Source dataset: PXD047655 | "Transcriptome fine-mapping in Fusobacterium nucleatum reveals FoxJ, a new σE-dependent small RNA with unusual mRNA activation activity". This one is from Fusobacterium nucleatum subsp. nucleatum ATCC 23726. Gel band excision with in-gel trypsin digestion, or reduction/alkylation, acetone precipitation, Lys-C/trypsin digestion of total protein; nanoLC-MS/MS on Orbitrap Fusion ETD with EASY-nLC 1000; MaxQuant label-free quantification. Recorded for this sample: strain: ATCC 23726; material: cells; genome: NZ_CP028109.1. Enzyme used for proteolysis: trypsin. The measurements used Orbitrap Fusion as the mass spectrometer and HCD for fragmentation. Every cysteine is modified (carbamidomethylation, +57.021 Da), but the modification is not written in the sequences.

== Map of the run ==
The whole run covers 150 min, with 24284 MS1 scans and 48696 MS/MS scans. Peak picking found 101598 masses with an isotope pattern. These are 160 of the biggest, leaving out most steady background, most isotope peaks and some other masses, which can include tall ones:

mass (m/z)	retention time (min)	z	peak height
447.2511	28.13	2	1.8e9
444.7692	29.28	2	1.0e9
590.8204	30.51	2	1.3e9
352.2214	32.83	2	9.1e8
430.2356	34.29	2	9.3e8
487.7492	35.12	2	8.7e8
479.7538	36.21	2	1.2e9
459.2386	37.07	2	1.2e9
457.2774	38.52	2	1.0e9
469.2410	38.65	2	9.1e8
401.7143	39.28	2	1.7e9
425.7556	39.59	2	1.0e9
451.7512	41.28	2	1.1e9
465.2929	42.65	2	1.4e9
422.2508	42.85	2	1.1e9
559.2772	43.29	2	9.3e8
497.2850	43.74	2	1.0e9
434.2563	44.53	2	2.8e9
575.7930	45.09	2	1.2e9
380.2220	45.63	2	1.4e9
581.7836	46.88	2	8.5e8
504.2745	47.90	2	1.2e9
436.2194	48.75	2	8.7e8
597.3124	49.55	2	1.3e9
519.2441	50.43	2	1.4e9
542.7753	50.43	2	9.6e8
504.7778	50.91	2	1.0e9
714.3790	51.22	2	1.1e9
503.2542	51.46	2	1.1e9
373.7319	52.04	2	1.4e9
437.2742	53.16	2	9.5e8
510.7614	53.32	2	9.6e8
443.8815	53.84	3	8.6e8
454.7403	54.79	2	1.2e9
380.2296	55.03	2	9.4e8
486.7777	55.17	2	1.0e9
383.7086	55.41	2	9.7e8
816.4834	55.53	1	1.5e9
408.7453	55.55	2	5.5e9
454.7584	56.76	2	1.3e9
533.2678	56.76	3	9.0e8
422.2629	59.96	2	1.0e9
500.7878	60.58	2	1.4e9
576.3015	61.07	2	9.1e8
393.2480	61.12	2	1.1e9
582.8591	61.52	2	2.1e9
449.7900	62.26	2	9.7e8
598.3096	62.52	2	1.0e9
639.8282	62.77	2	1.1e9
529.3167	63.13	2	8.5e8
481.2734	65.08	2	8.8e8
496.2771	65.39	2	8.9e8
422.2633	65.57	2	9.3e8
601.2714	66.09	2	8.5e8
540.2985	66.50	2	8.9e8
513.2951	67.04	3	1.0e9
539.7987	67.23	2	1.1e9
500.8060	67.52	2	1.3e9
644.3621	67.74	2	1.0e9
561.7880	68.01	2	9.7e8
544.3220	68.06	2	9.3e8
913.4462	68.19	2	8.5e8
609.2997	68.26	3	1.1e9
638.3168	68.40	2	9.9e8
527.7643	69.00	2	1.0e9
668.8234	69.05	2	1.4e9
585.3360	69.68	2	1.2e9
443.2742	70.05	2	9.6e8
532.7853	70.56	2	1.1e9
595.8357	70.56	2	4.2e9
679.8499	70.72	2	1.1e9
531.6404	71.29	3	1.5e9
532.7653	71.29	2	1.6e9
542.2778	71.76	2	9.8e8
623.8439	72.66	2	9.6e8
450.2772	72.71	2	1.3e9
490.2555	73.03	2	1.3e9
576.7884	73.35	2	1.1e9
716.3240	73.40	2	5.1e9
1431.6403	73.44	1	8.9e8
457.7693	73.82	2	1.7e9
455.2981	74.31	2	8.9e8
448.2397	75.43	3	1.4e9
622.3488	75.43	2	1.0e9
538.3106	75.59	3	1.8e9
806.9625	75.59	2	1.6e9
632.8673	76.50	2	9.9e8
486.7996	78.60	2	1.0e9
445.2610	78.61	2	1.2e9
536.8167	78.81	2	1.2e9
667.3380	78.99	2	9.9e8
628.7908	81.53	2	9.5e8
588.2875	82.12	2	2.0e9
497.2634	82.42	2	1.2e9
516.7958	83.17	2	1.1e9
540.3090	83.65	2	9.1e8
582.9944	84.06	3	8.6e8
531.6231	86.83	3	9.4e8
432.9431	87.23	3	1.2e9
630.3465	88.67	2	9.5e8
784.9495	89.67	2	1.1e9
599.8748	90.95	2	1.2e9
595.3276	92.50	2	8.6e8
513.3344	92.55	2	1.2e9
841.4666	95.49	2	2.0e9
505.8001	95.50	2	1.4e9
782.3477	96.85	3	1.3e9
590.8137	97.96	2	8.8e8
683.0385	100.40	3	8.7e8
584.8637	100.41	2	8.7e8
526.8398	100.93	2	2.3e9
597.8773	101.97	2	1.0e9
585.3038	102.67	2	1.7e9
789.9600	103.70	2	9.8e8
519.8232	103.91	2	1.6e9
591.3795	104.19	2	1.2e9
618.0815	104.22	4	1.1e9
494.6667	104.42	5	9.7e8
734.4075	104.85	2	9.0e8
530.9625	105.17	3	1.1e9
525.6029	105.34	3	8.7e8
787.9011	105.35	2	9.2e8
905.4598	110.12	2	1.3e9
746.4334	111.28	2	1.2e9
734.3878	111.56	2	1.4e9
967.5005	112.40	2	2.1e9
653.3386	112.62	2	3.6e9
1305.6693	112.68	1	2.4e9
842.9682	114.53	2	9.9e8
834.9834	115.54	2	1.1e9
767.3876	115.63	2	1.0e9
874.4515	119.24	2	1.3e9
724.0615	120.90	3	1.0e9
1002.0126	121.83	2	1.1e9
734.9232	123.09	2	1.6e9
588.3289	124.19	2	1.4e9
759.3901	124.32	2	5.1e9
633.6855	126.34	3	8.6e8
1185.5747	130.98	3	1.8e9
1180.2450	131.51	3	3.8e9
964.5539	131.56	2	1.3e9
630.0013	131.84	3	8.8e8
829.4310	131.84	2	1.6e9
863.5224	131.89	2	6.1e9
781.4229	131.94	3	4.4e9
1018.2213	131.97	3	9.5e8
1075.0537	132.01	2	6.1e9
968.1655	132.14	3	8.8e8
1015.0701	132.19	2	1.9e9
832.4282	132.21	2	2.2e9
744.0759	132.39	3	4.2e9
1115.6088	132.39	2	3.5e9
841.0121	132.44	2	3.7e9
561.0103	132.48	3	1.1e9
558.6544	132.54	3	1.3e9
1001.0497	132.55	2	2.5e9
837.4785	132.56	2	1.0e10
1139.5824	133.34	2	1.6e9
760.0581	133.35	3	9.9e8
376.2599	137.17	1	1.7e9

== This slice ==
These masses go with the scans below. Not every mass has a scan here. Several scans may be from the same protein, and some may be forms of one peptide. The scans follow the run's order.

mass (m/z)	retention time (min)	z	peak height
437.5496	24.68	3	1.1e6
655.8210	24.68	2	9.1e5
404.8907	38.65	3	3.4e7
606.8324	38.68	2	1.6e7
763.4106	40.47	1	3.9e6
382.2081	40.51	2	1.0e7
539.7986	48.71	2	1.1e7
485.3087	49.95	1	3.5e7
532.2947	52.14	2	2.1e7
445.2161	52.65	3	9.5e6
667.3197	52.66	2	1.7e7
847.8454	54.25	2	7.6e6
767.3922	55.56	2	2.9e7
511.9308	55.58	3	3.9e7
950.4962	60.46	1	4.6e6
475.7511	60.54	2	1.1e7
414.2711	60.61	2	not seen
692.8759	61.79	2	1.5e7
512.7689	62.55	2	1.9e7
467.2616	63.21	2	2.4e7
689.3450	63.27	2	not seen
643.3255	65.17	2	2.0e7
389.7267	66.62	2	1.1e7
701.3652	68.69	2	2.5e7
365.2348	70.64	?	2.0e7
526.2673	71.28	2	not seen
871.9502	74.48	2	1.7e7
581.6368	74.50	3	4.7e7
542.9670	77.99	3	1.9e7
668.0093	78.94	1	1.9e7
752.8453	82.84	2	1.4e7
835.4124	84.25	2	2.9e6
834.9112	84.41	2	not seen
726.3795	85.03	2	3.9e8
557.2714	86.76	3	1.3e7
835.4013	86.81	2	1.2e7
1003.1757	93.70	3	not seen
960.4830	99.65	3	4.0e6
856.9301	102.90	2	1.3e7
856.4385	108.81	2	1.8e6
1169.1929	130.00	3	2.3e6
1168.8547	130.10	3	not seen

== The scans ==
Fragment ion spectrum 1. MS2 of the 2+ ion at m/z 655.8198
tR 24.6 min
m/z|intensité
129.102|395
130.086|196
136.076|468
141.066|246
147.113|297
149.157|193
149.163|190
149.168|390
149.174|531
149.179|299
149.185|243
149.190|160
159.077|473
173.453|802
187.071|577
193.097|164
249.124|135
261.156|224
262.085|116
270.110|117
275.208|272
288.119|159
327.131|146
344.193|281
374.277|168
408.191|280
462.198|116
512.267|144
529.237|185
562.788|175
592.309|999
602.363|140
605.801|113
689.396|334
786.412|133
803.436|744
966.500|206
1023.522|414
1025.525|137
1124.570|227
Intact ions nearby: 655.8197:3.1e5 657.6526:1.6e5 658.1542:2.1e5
Sequence: GETGYNSNNVKK (confidence 99%)
Source protein: Autotransporter beta-domain protein (HMPREF0397_0488, D5RBA3)
Assignments:
mz,ion
129.102,y1-H2O
130.086,y1-NH3
136.076,Imm-Y
147.113,y1
159.077,a2
187.071,b2
270.110,b3-H2O
275.208,y2
288.119,b3
327.131,b4-H2O
374.277,y3
512.267,y9(2+)
562.788,y10(2+)
602.363,y5
689.396,y6
786.412,y7-NH3
803.436,y7
966.500,y8
1023.522,y9
1124.570,y10

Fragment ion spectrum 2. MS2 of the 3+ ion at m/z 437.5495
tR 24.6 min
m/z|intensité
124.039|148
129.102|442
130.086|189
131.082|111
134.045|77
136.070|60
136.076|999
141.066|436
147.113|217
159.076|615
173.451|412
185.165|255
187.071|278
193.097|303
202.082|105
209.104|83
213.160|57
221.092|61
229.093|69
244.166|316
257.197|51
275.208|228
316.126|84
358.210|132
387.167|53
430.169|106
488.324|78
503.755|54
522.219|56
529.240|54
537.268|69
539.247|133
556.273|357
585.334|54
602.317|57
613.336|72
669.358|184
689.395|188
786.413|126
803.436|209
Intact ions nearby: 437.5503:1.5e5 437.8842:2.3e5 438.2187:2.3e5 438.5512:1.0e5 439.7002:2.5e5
The same neutral mass as scan 1, at another charge and at about the same time. Shared peaks include scan 1's b2, y1, y2, y6 and y7.
Sequence: GETGYNSNNVKK (confidence 99%)
Source protein: Autotransporter beta-domain protein (HMPREF0397_0488, D5RBA3)
Assignments:
mz,ion
129.102,y1-H2O
130.086,y1-NH3
136.076,Imm-Y
147.113,y1
159.076,a2
187.071,b2
193.097,int(GY-CO)
202.082,int(NS)
221.092,int(GY)
229.093,int(NN)
257.197,y2-H2O
275.208,y2
316.126,int(NSN)
430.169,int(NSNN)
488.324,y4
503.755,y9-NH3(2+)
585.334,y5-NH3
689.395,y6
786.413,y7-NH3
803.436,y7

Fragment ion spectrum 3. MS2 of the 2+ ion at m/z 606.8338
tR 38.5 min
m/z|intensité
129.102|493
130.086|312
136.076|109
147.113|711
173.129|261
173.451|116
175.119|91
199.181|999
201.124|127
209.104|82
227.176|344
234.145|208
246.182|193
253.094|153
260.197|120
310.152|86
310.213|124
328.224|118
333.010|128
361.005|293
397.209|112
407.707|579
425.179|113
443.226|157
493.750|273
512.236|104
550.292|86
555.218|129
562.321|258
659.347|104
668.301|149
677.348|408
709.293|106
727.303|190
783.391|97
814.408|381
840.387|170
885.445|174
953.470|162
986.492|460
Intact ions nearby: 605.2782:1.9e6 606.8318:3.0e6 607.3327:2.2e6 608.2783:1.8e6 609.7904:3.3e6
Sequence: LITAHDSTNIK (confidence 99%)
Source protein: Autotransporter beta-domain protein (HMPREF0397_0488, D5RBA3)
Assignments:
mz,ion
129.102,y1-H2O
130.086,y1-NH3
147.113,y1
199.181,a2
209.104,int(AH)
227.176,b2
253.094,int(HD)
260.197,y2
310.152,int(TAH)
310.213,b3-H2O
328.224,b3
407.707,y7(2+)
425.179,int(TAHD)
443.226,y8(2+)
493.750,y9(2+)
550.292,y10(2+)
562.321,y5
677.348,y6
814.408,y7
885.445,y8
953.470,b9
986.492,y9

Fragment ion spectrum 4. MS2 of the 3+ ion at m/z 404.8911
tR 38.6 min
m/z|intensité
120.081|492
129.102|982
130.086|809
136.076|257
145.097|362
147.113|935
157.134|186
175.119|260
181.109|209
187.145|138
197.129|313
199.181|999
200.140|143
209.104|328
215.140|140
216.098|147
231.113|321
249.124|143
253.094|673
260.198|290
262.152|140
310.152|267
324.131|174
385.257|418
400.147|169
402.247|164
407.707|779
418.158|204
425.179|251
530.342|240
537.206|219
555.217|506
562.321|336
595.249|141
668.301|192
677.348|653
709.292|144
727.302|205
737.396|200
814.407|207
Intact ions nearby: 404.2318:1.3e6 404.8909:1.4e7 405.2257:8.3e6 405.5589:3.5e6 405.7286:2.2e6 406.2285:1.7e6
Same neutral mass as scan 3, at another charge and at about the same time. Shared peaks include that scan's y1, y2, y5, y6, y7 and y7(2+).
Sequence: LITAHDSTNIK (confidence 98%)
Source protein: Autotransporter beta-domain protein (HMPREF0397_0488, D5RBA3)
Assignments:
mz,ion
129.102,y1-H2O
130.086,y1-NH3
147.113,y1
199.181,a2
260.198,y2
310.152,int(TAH)
324.131,int(AHD)
407.707,y7(2+)
418.158,int(DSTN)
425.179,int(TAHD)
562.321,y5
677.348,y6
814.407,y7

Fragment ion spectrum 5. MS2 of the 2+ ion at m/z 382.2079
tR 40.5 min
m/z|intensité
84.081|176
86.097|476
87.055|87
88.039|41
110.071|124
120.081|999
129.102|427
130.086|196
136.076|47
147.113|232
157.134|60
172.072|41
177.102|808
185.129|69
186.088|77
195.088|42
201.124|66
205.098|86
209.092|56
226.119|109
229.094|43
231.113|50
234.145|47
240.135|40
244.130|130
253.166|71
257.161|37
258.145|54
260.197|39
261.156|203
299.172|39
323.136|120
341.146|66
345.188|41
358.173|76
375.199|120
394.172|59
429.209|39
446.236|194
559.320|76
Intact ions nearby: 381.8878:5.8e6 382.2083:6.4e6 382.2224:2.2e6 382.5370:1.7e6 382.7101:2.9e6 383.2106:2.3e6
Sequence: GFLANNK (confidence 99%)
Source protein: Autotransporter beta-domain protein (HMPREF0397_0488, D5RBA3)
Assignments:
mz,ion
84.081,Imm-K-NH3
86.097,Imm-L/I
87.055,Imm-N
120.081,Imm-F
129.102,y1-H2O
130.086,y1-NH3
147.113,y1
157.134,int(LA-CO)
177.102,a2
185.129,int(LA)
186.088,int(AN)
205.098,b2
229.094,int(NN)
244.130,y2-NH3
261.156,y2
299.172,int(LAN)
345.188,y6-NH3(2+)
358.173,y3-NH3
375.199,y3
429.209,y4-NH3
446.236,y4
559.320,y5

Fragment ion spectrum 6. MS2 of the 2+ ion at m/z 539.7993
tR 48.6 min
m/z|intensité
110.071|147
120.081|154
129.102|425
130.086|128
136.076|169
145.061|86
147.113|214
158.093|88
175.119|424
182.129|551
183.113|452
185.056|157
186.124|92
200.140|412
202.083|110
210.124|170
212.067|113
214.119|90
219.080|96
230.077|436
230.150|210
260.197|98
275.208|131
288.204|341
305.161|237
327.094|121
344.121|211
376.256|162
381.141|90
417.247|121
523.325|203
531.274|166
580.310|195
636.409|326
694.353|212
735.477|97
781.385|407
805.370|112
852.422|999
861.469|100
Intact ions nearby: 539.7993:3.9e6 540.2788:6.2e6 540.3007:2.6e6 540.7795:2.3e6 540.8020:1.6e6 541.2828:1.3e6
Sequence: DNNVLFTKK (confidence 99%)
Source protein: Autotransporter beta-domain protein (HMPREF0397_0488, D5RBA3)
Assignments:
mz,ion
120.081,Imm-F
129.102,y1-H2O
130.086,y1-NH3
147.113,y1
202.083,a2
212.067,b2-H2O
230.077,b2
275.208,y2
327.094,b3-NH3
344.121,b3
376.256,y3
523.325,y4
636.409,y5
735.477,y6
Another precursor seems to contribute: QVASNYELR (2+), giving y1 175.119, y2 288.204, y3 417.247, y4 580.310, y5 694.353, y6 781.385, y7 852.422

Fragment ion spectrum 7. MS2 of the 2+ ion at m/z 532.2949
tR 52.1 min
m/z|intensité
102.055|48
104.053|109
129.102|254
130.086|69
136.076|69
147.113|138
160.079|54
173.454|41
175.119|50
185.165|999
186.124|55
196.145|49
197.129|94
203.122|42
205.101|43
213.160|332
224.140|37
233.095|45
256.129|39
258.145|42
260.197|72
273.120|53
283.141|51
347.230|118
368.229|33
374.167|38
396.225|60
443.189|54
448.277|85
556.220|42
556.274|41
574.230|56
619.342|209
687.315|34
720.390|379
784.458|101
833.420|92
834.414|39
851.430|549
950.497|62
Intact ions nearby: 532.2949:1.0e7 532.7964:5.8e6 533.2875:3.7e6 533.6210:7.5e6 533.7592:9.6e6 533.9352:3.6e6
Sequence: LVMTGNTSIK (confidence 99%)
Source protein: Autotransporter beta-domain protein (HMPREF0397_0488, D5RBA3)
Assignments:
mz,ion
104.053,Imm-M
129.102,y1-H2O
130.086,y1-NH3
147.113,y1
185.165,a2
205.101,int(MT-CO)
213.160,b2
233.095,int(MT)
260.197,y2
273.120,int(TGN)
347.230,y3
374.167,int(TGNT)
448.277,y4
619.342,y6
720.390,y7
833.420,y8-H2O
851.430,y8
950.497,y9

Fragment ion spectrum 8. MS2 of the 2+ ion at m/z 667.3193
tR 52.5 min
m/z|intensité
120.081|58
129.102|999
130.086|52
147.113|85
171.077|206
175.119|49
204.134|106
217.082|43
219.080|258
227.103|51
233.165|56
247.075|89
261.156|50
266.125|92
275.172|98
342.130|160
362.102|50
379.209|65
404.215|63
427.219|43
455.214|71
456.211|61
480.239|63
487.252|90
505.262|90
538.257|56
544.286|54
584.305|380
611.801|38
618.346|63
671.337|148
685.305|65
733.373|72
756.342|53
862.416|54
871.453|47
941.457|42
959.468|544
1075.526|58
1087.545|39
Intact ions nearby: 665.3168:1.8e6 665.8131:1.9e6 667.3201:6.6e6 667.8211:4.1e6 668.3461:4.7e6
Sequence: DMKPEDLTEAGK (confidence 99%)
Source protein: Autotransporter beta-domain protein (HMPREF0397_0488, D5RBA3)
Assignments:
mz,ion
129.102,y1-H2O
130.086,y1-NH3
147.113,y1
204.134,y2
219.080,a2
247.075,b2
275.172,y3
342.130,int(PED)
404.215,y4
455.214,int(PEDL)
480.239,y9(2+)
487.252,y5-H2O
505.262,y5
544.286,y10(2+)
618.346,y6
685.305,int(PEDLTE)
733.373,y7
862.416,y8
941.457,y9-H2O
959.468,y9
Another precursor seems to contribute: DMDTSISPPENK (2+), giving y2 261.156, b3 362.102, y5 584.305, y6 671.337, y8 871.453

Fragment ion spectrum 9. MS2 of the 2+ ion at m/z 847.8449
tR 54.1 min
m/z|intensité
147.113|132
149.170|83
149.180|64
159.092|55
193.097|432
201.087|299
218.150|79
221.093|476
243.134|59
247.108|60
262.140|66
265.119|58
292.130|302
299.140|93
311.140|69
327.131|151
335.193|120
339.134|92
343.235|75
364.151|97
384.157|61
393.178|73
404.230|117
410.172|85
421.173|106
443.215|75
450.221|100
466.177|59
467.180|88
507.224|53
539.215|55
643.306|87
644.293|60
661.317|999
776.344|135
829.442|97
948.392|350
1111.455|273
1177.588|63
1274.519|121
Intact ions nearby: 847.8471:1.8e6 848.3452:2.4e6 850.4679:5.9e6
Sequence: GYAEYYGDDPNDSTK (confidence 99%)
Source protein: Autotransporter beta-domain protein (HMPREF0397_0488, D5RBA3)
Assignments:
mz,ion
147.113,y1
193.097,a2
201.087,int(AE)
221.093,b2
292.130,b3
327.131,int(DPN)
335.193,y3
364.151,int(YAE)
384.157,int(YYG)
393.178,a4
421.173,b4
450.221,y4
643.306,y6-H2O
644.293,y6-NH3
661.317,y6
776.344,y7
948.392,y9
1111.455,y10
1274.519,y11

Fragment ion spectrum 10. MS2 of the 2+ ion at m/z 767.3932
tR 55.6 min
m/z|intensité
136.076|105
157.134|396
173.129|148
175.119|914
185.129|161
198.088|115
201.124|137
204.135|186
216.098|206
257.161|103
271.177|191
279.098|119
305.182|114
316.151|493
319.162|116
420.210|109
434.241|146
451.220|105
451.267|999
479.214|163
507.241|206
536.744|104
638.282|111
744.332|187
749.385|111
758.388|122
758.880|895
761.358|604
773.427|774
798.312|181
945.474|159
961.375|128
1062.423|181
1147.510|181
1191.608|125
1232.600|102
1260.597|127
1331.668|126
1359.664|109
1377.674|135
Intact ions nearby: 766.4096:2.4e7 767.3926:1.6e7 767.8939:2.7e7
Sequence: RGEFVGDGGNTGLVR (confidence 99%)
Source protein: Autotransporter beta-domain protein (HMPREF0397_0488, D5RBA3)
Assignments:
mz,ion
175.119,y1
198.088,int(NT-H2O)
216.098,int(NT)
257.161,y2-NH3
536.744,b11-H2O(2+)
744.332,b7-NH3
758.388,precursor-H2O(2+)
758.880,precursor-NH3(2+)
761.358,b7
773.427,y8
945.474,y10
1147.510,b12
1191.608,y12
1232.600,a13
1260.597,b13
1331.668,a14
1359.664,b14
1377.674,y14
Another precursor seems to contribute: AINTATYCMSTDGK (2+), giving b2 185.129, y2 204.135, y3 319.162, y4 420.210, y5 507.241, y6 638.282, y7 798.312, y8 961.375, y9 1062.423

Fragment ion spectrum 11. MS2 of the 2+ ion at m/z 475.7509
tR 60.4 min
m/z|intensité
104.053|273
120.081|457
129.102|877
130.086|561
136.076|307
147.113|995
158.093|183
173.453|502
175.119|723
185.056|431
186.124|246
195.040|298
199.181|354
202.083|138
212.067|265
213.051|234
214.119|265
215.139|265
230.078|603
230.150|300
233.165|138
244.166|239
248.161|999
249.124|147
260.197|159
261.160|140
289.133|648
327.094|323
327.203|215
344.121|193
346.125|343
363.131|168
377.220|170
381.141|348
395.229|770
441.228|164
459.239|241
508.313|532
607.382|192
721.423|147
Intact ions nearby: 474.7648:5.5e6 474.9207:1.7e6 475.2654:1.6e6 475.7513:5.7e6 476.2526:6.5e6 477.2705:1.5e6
Compared with scan 6, the neutral mass is about 128.10 Da lighter. Recurring here: scan 6's b2, b3 and y1. Shifted by that mass: scan 6's y3 to 248.161 (y2 here), y4 to 395.229 (y3 here), y5 to 508.313 (y4 here), y6 to 607.382 (y5 here).
Sequence: DNNVLFTK (confidence 99%)
Source protein: Autotransporter beta-domain protein (HMPREF0397_0488, D5RBA3)
Assignments:
mz,ion
120.081,Imm-F
129.102,y1-H2O
130.086,y1-NH3
147.113,y1
186.124,int(NV-CO)
202.083,a2
212.067,b2-H2O
213.051,b2-NH3
214.119,int(NV)
230.078,b2
230.150,y2-H2O
233.165,int(LF-CO)
248.161,y2
249.124,int(FT)
261.160,int(LF)
327.094,b3-NH3
327.203,int(NVL)
344.121,b3
377.220,y3-H2O
395.229,y3
508.313,y4
607.382,y5
721.423,y6

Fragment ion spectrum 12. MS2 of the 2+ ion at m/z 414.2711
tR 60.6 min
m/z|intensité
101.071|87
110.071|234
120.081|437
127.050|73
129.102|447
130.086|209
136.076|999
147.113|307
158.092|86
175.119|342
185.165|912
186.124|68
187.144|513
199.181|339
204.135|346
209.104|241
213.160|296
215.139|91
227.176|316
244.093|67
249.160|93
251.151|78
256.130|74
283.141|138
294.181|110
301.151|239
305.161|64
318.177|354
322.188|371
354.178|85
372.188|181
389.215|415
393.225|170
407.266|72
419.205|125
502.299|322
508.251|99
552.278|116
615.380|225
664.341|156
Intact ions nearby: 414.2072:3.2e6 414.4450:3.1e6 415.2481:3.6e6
Sequence: VLLLANGK (confidence 99%)
Source protein: Autotransporter beta-domain protein (HMPREF0397_0488, D5RBA3)
Assignments:
mz,ion
129.102,y1-H2O
130.086,y1-NH3
147.113,y1
185.165,a2
186.124,y2-H2O
204.135,y2
213.160,b2
301.151,y3-NH3
318.177,y3
372.188,y4-NH3
389.215,y4
502.299,y5
615.380,y6

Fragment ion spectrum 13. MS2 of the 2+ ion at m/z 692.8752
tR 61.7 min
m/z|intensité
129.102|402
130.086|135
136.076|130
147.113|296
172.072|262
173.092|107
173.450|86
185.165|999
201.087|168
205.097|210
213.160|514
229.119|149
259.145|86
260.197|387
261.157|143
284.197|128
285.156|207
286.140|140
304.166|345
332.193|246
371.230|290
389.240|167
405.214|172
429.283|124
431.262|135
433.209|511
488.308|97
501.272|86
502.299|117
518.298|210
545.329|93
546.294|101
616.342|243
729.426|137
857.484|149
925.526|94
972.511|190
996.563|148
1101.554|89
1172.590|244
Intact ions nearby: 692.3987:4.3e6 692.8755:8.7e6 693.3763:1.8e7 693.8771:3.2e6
Sequence: VIAEDGAINAVANK (confidence 99%)
Source protein: Autotransporter beta-domain protein (HMPREF0397_0488, D5RBA3)
Assignments:
mz,ion
129.102,y1-H2O
130.086,y1-NH3
147.113,y1
173.092,int(AE-CO)
185.165,a2
201.087,int(AE)
213.160,b2
261.157,y2
284.197,b3
285.156,int(NAV)
332.193,y3
431.262,y4
502.299,y5
616.342,y6
729.426,y7
857.484,y9
972.511,y10
1101.554,y11
1172.590,y12

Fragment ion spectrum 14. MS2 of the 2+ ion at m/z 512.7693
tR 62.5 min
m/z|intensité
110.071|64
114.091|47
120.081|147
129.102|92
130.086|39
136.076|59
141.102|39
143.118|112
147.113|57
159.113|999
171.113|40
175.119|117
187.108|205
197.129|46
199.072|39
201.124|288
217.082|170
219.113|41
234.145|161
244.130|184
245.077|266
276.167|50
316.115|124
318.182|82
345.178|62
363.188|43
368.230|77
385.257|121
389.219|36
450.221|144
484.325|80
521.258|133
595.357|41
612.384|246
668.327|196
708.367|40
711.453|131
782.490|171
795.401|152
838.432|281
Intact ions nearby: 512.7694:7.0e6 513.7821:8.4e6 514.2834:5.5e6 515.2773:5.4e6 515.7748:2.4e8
Sequence: SVGLFASESK (confidence 99%)
Source protein: Autotransporter beta-domain protein (HMPREF0397_0488, D5RBA3)
Assignments:
mz,ion
120.081,Imm-F
129.102,y1-H2O
130.086,y1-NH3
143.118,int(GL-CO)
147.113,y1
159.113,a2
171.113,int(GL)
187.108,b2
199.072,int(SE-H2O)
217.082,int(SE)
219.113,int(FA)
234.145,y2
244.130,b3
318.182,int(GLF)
345.178,y3-H2O
363.188,y3
389.219,int(GLFA)
450.221,y4
521.258,y5
668.327,y6
838.432,y8

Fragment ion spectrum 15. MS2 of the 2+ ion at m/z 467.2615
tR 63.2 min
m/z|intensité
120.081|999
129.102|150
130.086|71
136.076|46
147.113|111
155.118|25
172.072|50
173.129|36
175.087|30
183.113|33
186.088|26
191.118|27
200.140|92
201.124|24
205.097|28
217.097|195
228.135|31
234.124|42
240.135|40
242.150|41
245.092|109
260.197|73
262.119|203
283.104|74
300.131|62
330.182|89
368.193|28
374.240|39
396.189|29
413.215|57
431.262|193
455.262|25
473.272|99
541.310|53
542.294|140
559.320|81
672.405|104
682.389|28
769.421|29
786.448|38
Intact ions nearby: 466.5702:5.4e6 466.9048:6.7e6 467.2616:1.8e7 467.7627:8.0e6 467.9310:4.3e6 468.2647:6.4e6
Sequence: FNIQGNLK (confidence 99%)
Source protein: Autotransporter beta-domain protein (HMPREF0397_0488, D5RBA3)
Assignments:
mz,ion
120.081,Imm-F
129.102,y1-H2O
130.086,y1-NH3
147.113,y1
172.072,int(GN)
186.088,int(QG)
200.140,int(NI-CO)
228.135,int(NI)
234.124,a2
242.150,int(IQ)
245.092,b2-NH3
260.197,y2
262.119,b2
300.131,int(QGN)
374.240,y3
413.215,int(NIQG)
431.262,y4
542.294,y5-NH3
559.320,y5
672.405,y6
769.421,y7-NH3
786.448,y7

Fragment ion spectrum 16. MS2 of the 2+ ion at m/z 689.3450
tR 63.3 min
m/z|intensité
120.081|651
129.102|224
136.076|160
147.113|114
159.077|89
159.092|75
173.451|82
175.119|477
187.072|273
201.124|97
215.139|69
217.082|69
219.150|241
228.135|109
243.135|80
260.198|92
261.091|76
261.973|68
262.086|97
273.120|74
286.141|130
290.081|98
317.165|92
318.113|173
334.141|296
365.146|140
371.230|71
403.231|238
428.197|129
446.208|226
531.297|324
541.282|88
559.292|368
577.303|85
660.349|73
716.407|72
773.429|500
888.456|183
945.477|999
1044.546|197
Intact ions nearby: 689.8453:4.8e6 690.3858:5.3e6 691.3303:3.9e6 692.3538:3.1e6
Relative to scan 10, this peptide measures about 156.10 Da lighter. Recurring here: scan 10's y1, y8 and y10.
Sequence: GEFVGDGGNTGLVR (confidence 99%)
Source protein: Autotransporter beta-domain protein (HMPREF0397_0488, D5RBA3)
Assignments:
mz,ion
120.081,Imm-F
159.077,a2
175.119,y1
187.072,b2
273.120,int(GNT)
334.141,b3
371.230,int(TGLV)
716.407,y7
773.429,y8
888.456,y9
945.477,y10
1044.546,y11

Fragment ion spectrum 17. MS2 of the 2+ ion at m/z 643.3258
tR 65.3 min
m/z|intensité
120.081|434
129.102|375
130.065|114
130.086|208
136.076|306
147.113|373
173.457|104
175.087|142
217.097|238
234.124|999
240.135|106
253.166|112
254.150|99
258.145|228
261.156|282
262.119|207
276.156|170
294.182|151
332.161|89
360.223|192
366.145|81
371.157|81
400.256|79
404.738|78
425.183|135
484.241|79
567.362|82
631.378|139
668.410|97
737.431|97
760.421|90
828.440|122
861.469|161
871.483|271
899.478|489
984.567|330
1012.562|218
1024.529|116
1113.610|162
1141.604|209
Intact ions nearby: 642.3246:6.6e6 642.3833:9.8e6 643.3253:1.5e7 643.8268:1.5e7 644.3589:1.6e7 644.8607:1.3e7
Sequence: NFYTEGTIVNK (confidence 99%)
Source protein: Autotransporter beta-domain protein (HMPREF0397_0488, D5RBA3)
Assignments:
mz,ion
120.081,Imm-F
129.102,y1-H2O
130.086,y1-NH3
136.076,Imm-Y
147.113,y1
234.124,a2
261.156,y2
262.119,b2
360.223,y3
425.183,b3
631.378,y6
760.421,y7
861.469,y8
1024.529,y9

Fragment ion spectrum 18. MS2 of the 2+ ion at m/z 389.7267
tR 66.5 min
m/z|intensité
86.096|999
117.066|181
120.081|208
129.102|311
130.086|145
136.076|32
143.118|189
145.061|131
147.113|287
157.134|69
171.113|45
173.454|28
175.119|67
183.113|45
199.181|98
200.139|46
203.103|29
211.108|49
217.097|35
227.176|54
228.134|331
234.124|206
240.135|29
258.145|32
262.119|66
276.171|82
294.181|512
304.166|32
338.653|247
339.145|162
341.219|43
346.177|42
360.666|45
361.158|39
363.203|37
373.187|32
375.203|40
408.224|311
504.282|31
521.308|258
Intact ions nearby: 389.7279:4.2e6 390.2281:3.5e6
Sequence: SGIINFK (confidence 99%)
Source protein: Autotransporter beta-domain protein (HMPREF0397_0488, D5RBA3)
Assignments:
mz,ion
86.096,Imm-L/I
117.066,a2
120.081,Imm-F
129.102,y1-H2O
130.086,y1-NH3
143.118,int(GI-CO)
145.061,b2
147.113,y1
171.113,int(GI)
199.181,int(II-CO)
200.139,int(IN-CO)
227.176,int(II)
228.134,int(IN)
234.124,int(NF-CO)
240.135,b3-H2O
258.145,b3
262.119,int(NF)
276.171,y2-H2O
294.181,y2
341.219,int(IIN)
375.203,int(INF)
408.224,y3
504.282,y4-NH3
521.308,y4

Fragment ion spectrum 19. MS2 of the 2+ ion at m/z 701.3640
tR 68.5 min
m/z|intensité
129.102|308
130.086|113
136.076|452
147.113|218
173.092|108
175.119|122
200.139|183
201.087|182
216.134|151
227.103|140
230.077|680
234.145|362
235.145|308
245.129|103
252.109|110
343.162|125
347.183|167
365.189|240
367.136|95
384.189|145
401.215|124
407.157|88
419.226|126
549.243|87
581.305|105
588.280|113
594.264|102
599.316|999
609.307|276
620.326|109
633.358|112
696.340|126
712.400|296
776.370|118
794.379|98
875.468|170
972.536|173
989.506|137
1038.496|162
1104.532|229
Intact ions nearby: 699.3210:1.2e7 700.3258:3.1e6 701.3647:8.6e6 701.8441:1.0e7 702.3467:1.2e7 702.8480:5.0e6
Sequence: DNISPEITISNAK (confidence 99%)
Source protein: Autotransporter beta-domain protein (HMPREF0397_0488, D5RBA3)
Assignments:
mz,ion
129.102,y1-H2O
130.086,y1-NH3
147.113,y1
200.139,y2-H2O
230.077,b2
343.162,b3
401.215,y4-H2O
419.226,y4
633.358,y6
972.536,y9
Another precursor seems to contribute: NLHNDISPFMSK (2+), giving y2 234.145, b5 594.264, y5 609.307, y6 696.340, b7 794.379, b9 1038.496

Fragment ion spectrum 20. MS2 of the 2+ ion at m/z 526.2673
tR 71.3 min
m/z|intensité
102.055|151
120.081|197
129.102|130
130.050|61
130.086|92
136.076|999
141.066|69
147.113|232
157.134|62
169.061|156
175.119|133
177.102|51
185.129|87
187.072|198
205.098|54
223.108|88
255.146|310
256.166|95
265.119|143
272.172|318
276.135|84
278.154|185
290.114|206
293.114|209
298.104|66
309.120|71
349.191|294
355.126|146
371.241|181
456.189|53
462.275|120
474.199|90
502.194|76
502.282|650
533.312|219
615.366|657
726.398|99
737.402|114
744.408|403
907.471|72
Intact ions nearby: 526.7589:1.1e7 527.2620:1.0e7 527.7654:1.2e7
Sequence: GSYEIMVPR (confidence 99%)
Source protein: Autotransporter beta-domain protein (HMPREF0397_0488, D5RBA3)
Assignments:
mz,ion
102.055,Imm-E
136.076,Imm-Y
175.119,y1
255.146,y2-NH3
265.119,int(YE-CO)
272.172,y2
290.114,b3-H2O
293.114,int(YE)
371.241,y3
502.282,y4
615.366,y5
726.398,y6-H2O
744.408,y6
907.471,y7
Another precursor seems to contribute: EGEGFAIAMK (2+), giving y1 147.113, b2 187.072, y2 278.154, y3 349.191, y4 462.275, y5 533.312, y7 737.402

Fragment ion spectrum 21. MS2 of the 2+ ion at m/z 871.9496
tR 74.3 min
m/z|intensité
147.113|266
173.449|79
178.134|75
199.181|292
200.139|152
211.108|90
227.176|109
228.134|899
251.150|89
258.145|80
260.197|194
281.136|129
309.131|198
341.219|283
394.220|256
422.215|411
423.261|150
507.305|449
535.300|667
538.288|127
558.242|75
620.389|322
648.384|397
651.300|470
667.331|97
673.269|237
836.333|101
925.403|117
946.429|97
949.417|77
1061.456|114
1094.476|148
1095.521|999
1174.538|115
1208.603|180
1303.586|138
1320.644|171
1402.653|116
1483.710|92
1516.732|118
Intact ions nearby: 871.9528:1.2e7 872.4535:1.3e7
Sequence: IIGGGHLPTTEEDYLK (confidence 99%)
Source protein: Autotransporter beta-domain protein (HMPREF0397_0488, D5RBA3)
Assignments:
mz,ion
147.113,y1
199.181,a2
227.176,b2
228.134,int(IGG)
251.150,int(HL)
260.197,y2
309.131,int(GGGH)
341.219,b4
423.261,y3
507.305,a6
535.300,b6
538.288,y4
558.242,int(PTTEE)
620.389,a7
648.384,b7
667.331,y5
673.269,int(PTTEED)
1095.521,y9
1208.603,y10
1320.644,b13
1483.710,b14
1516.732,y14

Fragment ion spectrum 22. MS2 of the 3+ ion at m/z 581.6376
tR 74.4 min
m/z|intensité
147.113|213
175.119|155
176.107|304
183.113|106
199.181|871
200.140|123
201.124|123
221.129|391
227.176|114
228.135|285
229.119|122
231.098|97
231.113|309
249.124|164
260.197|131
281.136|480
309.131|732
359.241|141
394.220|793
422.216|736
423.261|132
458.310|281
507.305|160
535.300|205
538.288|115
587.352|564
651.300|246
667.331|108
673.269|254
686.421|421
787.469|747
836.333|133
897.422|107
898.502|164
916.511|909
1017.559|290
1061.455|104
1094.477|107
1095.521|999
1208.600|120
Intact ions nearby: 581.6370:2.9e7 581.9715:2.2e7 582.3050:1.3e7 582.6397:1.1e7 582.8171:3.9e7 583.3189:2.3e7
Same neutral mass as scan 21, in a different charge state and at about the same time. Recurring here: that scan's b6, y1, y2, y3, y4, y5, y9 and y10.
Sequence: IIGGGHLPTTEEDYLK (confidence 99%)
Source protein: Autotransporter beta-domain protein (HMPREF0397_0488, D5RBA3)
Assignments:
mz,ion
147.113,y1
199.181,a2
227.176,b2
228.135,int(IGG)
260.197,y2
309.131,int(GGGH)
423.261,y3
507.305,a6
535.300,b6
538.288,y4
667.331,y5
673.269,int(PTTEED)
897.422,y7
1095.521,y9
1208.600,y10

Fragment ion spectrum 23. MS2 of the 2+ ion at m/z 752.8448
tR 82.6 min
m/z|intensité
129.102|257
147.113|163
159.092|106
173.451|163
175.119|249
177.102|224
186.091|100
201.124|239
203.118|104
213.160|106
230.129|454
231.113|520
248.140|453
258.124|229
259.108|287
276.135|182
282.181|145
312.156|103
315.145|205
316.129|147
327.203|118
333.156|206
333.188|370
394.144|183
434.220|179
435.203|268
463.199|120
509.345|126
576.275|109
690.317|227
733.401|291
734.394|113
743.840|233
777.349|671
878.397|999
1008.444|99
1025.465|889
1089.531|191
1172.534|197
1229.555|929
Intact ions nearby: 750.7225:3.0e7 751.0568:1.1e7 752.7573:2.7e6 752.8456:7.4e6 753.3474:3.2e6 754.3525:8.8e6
Sequence: QFGFFTSNNEGTR (confidence 99%)
Source protein: Autotransporter beta-domain protein (HMPREF0397_0488, D5RBA3)
Assignments:
mz,ion
175.119,y1
248.140,a2
258.124,b2-H2O
259.108,b2-NH3
276.135,b2
315.145,b3-H2O
316.129,b3-NH3
333.156,b3
333.188,y3
463.199,b4-NH3
576.275,y5
690.317,y6
743.840,precursor-H2O(2+)
777.349,y7
878.397,y8
1008.444,y9-NH3
1025.465,y9
1172.534,y10
1229.555,y11

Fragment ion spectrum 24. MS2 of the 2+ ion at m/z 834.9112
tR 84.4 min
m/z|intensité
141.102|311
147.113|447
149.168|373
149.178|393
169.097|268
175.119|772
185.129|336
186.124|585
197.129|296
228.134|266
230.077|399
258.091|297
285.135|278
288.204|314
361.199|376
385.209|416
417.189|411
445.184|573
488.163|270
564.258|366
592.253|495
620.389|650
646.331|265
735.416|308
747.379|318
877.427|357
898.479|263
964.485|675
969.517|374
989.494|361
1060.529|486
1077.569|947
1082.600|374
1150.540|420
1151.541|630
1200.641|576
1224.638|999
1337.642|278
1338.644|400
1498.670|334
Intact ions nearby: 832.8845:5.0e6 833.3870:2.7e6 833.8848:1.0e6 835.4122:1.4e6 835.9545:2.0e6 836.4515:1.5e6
Sequence: SGYHFIQNGTFELR (confidence 90%)
Source protein: Autotransporter beta-domain protein (HMPREF0397_0488, D5RBA3)
Assignments:
mz,ion
175.119,y1
288.204,y2
417.189,a4
445.184,b4
564.258,a5
592.253,b5
964.485,y8
1077.569,y9
1224.638,y10

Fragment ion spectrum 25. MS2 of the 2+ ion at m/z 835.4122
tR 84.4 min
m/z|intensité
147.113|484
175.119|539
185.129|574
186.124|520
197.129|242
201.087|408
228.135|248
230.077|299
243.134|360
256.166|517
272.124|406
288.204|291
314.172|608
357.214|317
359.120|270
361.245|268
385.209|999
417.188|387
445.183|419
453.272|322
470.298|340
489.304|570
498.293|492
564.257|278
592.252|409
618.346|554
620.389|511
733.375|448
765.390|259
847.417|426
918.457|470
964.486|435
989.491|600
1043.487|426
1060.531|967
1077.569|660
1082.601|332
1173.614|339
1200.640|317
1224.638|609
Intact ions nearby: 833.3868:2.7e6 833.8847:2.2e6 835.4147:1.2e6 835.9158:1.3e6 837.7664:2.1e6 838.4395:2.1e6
Sequence: SGYHFIQNGTFELR picked at isotope +1 (confidence 90%)
Source protein: Autotransporter beta-domain protein (HMPREF0397_0488, D5RBA3)
Assignments:
mz,ion
175.119,y1
288.204,y2
417.188,a4
445.183,b4
564.257,a5
592.252,b5
964.486,y8
1077.569,y9
1224.638,y10

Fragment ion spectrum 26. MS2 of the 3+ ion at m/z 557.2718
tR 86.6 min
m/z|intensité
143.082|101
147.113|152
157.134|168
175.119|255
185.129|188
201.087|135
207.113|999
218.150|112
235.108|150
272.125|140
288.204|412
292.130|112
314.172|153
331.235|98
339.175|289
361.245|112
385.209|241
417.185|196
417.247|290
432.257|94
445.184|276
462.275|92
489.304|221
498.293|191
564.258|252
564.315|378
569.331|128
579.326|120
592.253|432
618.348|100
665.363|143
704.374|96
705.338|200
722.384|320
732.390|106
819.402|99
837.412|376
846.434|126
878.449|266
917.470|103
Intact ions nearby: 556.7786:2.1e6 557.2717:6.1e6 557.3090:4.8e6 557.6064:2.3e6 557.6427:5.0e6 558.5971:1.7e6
Compared with scan 24, this peptide measures about 0.99 Da heavier. Recurring here: that scan's b4, b5, y1 and y2.
Sequence: SGYHFIQN(+0.98)GTFELR (confidence 90%)
Source protein: Autotransporter beta-domain protein (HMPREF0397_0488, D5RBA3)
Assignments:
mz,ion
175.119,y1
288.204,y2
417.247,y3
445.184,b4
564.258,a5
564.315,y4
592.253,b5
665.363,y5
704.374,y6-H2O
705.338,b6
722.384,y6
819.402,y7-H2O
837.412,y7

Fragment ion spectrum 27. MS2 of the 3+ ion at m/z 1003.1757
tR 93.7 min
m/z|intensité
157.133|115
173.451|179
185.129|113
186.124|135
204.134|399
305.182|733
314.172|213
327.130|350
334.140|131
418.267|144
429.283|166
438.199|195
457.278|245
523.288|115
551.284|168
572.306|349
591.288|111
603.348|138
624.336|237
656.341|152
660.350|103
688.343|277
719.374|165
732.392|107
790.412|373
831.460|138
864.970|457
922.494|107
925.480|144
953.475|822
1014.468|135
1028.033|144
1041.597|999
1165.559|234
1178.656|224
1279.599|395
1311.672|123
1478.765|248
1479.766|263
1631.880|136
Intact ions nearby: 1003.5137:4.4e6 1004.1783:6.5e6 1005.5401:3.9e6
Sequence: KGSAIDFAYPDNPPENLHPIVENAITGK (confidence 99%)
Source protein: Autotransporter beta-domain protein (HMPREF0397_0488, D5RBA3)
Assignments:
mz,ion
157.133,int(AI-CO)
185.129,int(AI)
186.124,b2
204.134,y2
305.182,y3
327.130,int(PDN)
334.140,int(DFA)
418.267,y4
429.283,a5
438.199,int(NPPE)
457.278,b5
551.284,int(PPENL)
572.306,b6
591.288,int(PENLH)
603.348,y6
624.336,int(PIVENA)
688.343,int(PPENLH)
719.374,b7
732.392,y7
790.412,b8
831.460,y8
864.970,y16(2+)
925.480,a9
953.475,b9
1028.033,y19(2+)
1041.597,y10
1165.559,b11
1178.656,y11
1279.599,b12
1631.880,y15

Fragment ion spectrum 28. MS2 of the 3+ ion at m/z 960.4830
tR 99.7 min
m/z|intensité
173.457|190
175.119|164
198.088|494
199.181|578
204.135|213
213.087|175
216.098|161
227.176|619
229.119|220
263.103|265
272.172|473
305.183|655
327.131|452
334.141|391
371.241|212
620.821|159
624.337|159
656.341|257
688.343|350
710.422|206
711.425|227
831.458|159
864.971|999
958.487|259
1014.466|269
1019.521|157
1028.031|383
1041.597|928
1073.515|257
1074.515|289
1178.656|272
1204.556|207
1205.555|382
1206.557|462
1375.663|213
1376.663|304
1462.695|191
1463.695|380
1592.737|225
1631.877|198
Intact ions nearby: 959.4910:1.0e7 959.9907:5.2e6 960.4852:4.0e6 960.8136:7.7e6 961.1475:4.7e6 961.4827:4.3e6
Against scan 27, the neutral mass is about 128.08 Da lighter. Recurring here: scan 27's y2, y3, y8, y10, y11, y15, y16(2+) and y19(2+).
Sequence: GSAIDFAYPDNPPENLHPIVENAITGK (confidence 90%)
Source protein: Autotransporter beta-domain protein (HMPREF0397_0488, D5RBA3)
Assignments:
mz,ion
198.088,b3-H2O
204.135,y2
216.098,b3
305.183,y3
327.131,int(PDN)
334.141,int(DFA)
624.337,int(PIVENA)
688.343,int(PPENLH)
831.458,y8
864.971,y16(2+)
1019.521,y19-NH3(2+)
1028.031,y19(2+)
1041.597,y10
1178.656,y11
1631.877,y15

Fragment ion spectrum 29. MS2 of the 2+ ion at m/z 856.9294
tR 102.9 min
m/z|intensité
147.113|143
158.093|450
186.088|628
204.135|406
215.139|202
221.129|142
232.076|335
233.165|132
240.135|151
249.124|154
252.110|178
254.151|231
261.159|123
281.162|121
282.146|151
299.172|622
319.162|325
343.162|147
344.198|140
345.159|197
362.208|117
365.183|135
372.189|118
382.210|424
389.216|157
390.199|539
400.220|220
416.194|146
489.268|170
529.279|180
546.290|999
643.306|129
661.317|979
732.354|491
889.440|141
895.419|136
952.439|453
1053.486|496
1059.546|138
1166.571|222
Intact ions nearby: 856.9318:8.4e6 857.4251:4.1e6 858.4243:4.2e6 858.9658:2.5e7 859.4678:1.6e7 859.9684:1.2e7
Sequence: NALTFLTGYAN(+0.98)GVADGK (confidence 99%)
Source protein: Autotransporter beta-domain protein (HMPREF0397_0488, D5RBA3)
Assignments:
mz,ion
147.113,y1
158.093,a2
186.088,b2
204.135,y2
215.139,int(LT)
221.129,int(TF-CO)
233.165,int(FL-CO)
249.124,int(TF)
261.159,int(FL)
281.162,b3-H2O
282.146,b3-NH3
299.172,b3
319.162,y3
343.162,int(AN(+0.98)GV)
344.198,int(LTF-H2O)
362.208,int(LTF)
372.189,y4-H2O
382.210,b4-H2O
390.199,y4
400.220,b4
489.268,y5
529.279,b5-H2O
546.290,y6
643.306,y7-H2O
661.317,y7
732.354,y8
895.419,y9
952.439,y10
1053.486,y11
1166.571,y12

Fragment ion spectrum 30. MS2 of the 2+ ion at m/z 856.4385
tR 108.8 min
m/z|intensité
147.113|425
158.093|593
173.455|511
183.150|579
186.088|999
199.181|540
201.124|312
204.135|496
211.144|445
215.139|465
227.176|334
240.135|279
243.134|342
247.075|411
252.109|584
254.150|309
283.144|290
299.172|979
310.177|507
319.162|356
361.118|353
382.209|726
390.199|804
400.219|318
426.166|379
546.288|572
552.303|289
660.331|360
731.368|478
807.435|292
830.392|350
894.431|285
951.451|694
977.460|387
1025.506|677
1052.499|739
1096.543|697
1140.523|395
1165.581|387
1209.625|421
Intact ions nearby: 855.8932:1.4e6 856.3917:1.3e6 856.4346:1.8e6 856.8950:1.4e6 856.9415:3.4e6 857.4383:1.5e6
Compared with scan 29, this peptide measures about 0.98 Da lighter. Shared peaks include that scan's b2, b3, b4, y1, y2, y3, y4 and y6. Moved by the same mass: that scan's y7 to 660.331, y8 to 731.368, y9 to 894.431, y10 to 951.451, y11 to 1052.499.
Sequence: NALTFLTGYANGVADGK (confidence 99%)
Source protein: Autotransporter beta-domain protein (HMPREF0397_0488, D5RBA3)
Assignments:
mz,ion
147.113,y1
158.093,a2
186.088,b2
204.135,y2
215.139,int(LT)
299.172,b3
319.162,y3
382.209,b4-H2O
390.199,y4
400.219,b4
546.288,y6
660.331,y7
731.368,y8
894.431,y9
951.451,y10
1052.499,y11
1165.581,y12

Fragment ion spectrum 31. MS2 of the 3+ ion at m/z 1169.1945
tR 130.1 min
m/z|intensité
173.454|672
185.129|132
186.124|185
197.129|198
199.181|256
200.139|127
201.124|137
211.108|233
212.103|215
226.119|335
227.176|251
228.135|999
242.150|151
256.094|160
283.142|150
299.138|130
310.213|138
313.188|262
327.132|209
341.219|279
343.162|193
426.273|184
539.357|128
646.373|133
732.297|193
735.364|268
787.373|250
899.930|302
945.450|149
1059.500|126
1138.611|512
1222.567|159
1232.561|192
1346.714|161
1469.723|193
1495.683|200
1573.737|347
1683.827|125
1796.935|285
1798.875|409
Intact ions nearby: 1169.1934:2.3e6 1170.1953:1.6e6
Sequence: DGTAFYYTLPNSGNFDFVSWYNANFNHSAGK picked at isotope +1 (confidence 55%)
Source protein: Autotransporter beta-domain protein (HMPREF0397_0488, D5RBA3), if the peptide is right
Assignments:
mz,ion
186.124,y2-H2O
256.094,b3-H2O
327.132,b4-H2O
945.450,y9
1059.500,y10
1222.567,y11
1495.683,y13

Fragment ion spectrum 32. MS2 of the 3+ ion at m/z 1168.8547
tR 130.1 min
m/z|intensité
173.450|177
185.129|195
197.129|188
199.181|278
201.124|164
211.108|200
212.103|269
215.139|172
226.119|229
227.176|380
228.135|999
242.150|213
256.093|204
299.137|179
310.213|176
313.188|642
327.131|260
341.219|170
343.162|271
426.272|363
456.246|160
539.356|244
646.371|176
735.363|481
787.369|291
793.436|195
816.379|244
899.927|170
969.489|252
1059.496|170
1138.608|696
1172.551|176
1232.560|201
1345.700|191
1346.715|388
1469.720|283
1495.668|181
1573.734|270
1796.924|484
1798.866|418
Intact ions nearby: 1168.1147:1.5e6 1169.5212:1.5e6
Sequence: DGTAFYYTLPNSGNFDFVSWYNANFNHSAGK (confidence 60%)
Source protein: Autotransporter beta-domain protein (HMPREF0397_0488, D5RBA3), if the peptide is right
Assignments:
mz,ion
256.093,b3-H2O
327.131,b4-H2O
1059.496,y10
1495.668,y13

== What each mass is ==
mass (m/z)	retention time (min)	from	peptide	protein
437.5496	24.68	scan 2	GETGYNSNNVKK	Autotransporter beta-domain protein (D5RBA3)
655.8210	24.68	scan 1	GETGYNSNNVKK	Autotransporter beta-domain protein (D5RBA3)
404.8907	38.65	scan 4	LITAHDSTNIK	Autotransporter beta-domain protein (D5RBA3)
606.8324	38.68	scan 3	LITAHDSTNIK	Autotransporter beta-domain protein (D5RBA3)
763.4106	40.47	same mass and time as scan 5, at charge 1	GFLANNK	Autotransporter beta-domain protein (D5RBA3)
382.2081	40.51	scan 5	GFLANNK	Autotransporter beta-domain protein (D5RBA3)
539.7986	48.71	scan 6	DNNVLFTKK	Autotransporter beta-domain protein (D5RBA3)
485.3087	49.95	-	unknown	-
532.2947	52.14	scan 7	LVMTGNTSIK	Autotransporter beta-domain protein (D5RBA3)
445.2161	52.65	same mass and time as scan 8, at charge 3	DMKPEDLTEAGK	Autotransporter beta-domain protein (D5RBA3)
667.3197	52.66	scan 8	DMKPEDLTEAGK	Autotransporter beta-domain protein (D5RBA3)
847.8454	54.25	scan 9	GYAEYYGDDPNDSTK	Autotransporter beta-domain protein (D5RBA3)
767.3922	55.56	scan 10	RGEFVGDGGNTGLVR	Autotransporter beta-domain protein (D5RBA3)
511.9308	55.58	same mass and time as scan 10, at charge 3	RGEFVGDGGNTGLVR	Autotransporter beta-domain protein (D5RBA3)
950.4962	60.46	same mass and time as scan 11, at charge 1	DNNVLFTK	Autotransporter beta-domain protein (D5RBA3)
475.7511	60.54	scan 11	DNNVLFTK	Autotransporter beta-domain protein (D5RBA3)
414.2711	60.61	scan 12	VLLLANGK	Autotransporter beta-domain protein (D5RBA3)
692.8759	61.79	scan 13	VIAEDGAINAVANK	Autotransporter beta-domain protein (D5RBA3)
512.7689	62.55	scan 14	SVGLFASESK	Autotransporter beta-domain protein (D5RBA3)
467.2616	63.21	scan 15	FNIQGNLK	Autotransporter beta-domain protein (D5RBA3)
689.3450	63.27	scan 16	GEFVGDGGNTGLVR	Autotransporter beta-domain protein (D5RBA3)
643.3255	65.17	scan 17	NFYTEGTIVNK	Autotransporter beta-domain protein (D5RBA3)
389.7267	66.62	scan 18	SGIINFK	Autotransporter beta-domain protein (D5RBA3)
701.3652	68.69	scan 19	DNISPEITISNAK	Autotransporter beta-domain protein (D5RBA3)
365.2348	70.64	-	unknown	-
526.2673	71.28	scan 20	GSYEIMVPR	Autotransporter beta-domain protein (D5RBA3)
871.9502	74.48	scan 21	IIGGGHLPTTEEDYLK	Autotransporter beta-domain protein (D5RBA3)
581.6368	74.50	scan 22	IIGGGHLPTTEEDYLK	Autotransporter beta-domain protein (D5RBA3)
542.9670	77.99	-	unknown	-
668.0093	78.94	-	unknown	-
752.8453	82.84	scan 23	QFGFFTSNNEGTR	Autotransporter beta-domain protein (D5RBA3)
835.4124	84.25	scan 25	SGYHFIQNGTFELR picked at isotope +1	Autotransporter beta-domain protein (D5RBA3)
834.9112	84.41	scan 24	SGYHFIQNGTFELR	Autotransporter beta-domain protein (D5RBA3)
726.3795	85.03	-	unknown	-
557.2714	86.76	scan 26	SGYHFIQN(+0.98)GTFELR	Autotransporter beta-domain protein (D5RBA3)
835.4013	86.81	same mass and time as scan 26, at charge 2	SGYHFIQN(+0.98)GTFELR	Autotransporter beta-domain protein (D5RBA3)
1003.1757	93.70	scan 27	KGSAIDFAYPDNPPENLHPIVENAITGK	Autotransporter beta-domain protein (D5RBA3)
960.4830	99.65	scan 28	GSAIDFAYPDNPPENLHPIVENAITGK	Autotransporter beta-domain protein (D5RBA3)
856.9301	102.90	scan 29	NALTFLTGYAN(+0.98)GVADGK	Autotransporter beta-domain protein (D5RBA3)
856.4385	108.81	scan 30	NALTFLTGYANGVADGK	Autotransporter beta-domain protein (D5RBA3)
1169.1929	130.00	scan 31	DGTAFYYTLPNSGNFDFVSWYNANFNHSAGK picked at isotope +1 (uncertain)	Autotransporter beta-domain protein (D5RBA3), if the peptide is right
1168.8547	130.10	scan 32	DGTAFYYTLPNSGNFDFVSWYNANFNHSAGK (uncertain)	Autotransporter beta-domain protein (D5RBA3), if the peptide is right

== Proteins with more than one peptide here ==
- Scans 1, 2, 3, 4, 5, 6, 7, 8, 9, 10, 11, 12, 13, 14, 15, 16, 17, 18, 19, 20, 21, 22, 23, 24, 25, 26, 27, 28, 29 and 30: 24 peptides of Autotransporter beta-domain protein (HMPREF0397_0488, D5RBA3). These scans cover residues 450-493, 496-510, 519-532, 536-548, 574-605, 686-696, 732-741, 745-756, 760-766, 784-798, 836-913 and 961-968 of its 2122 residues. Scans 31 and 32 may belong here too.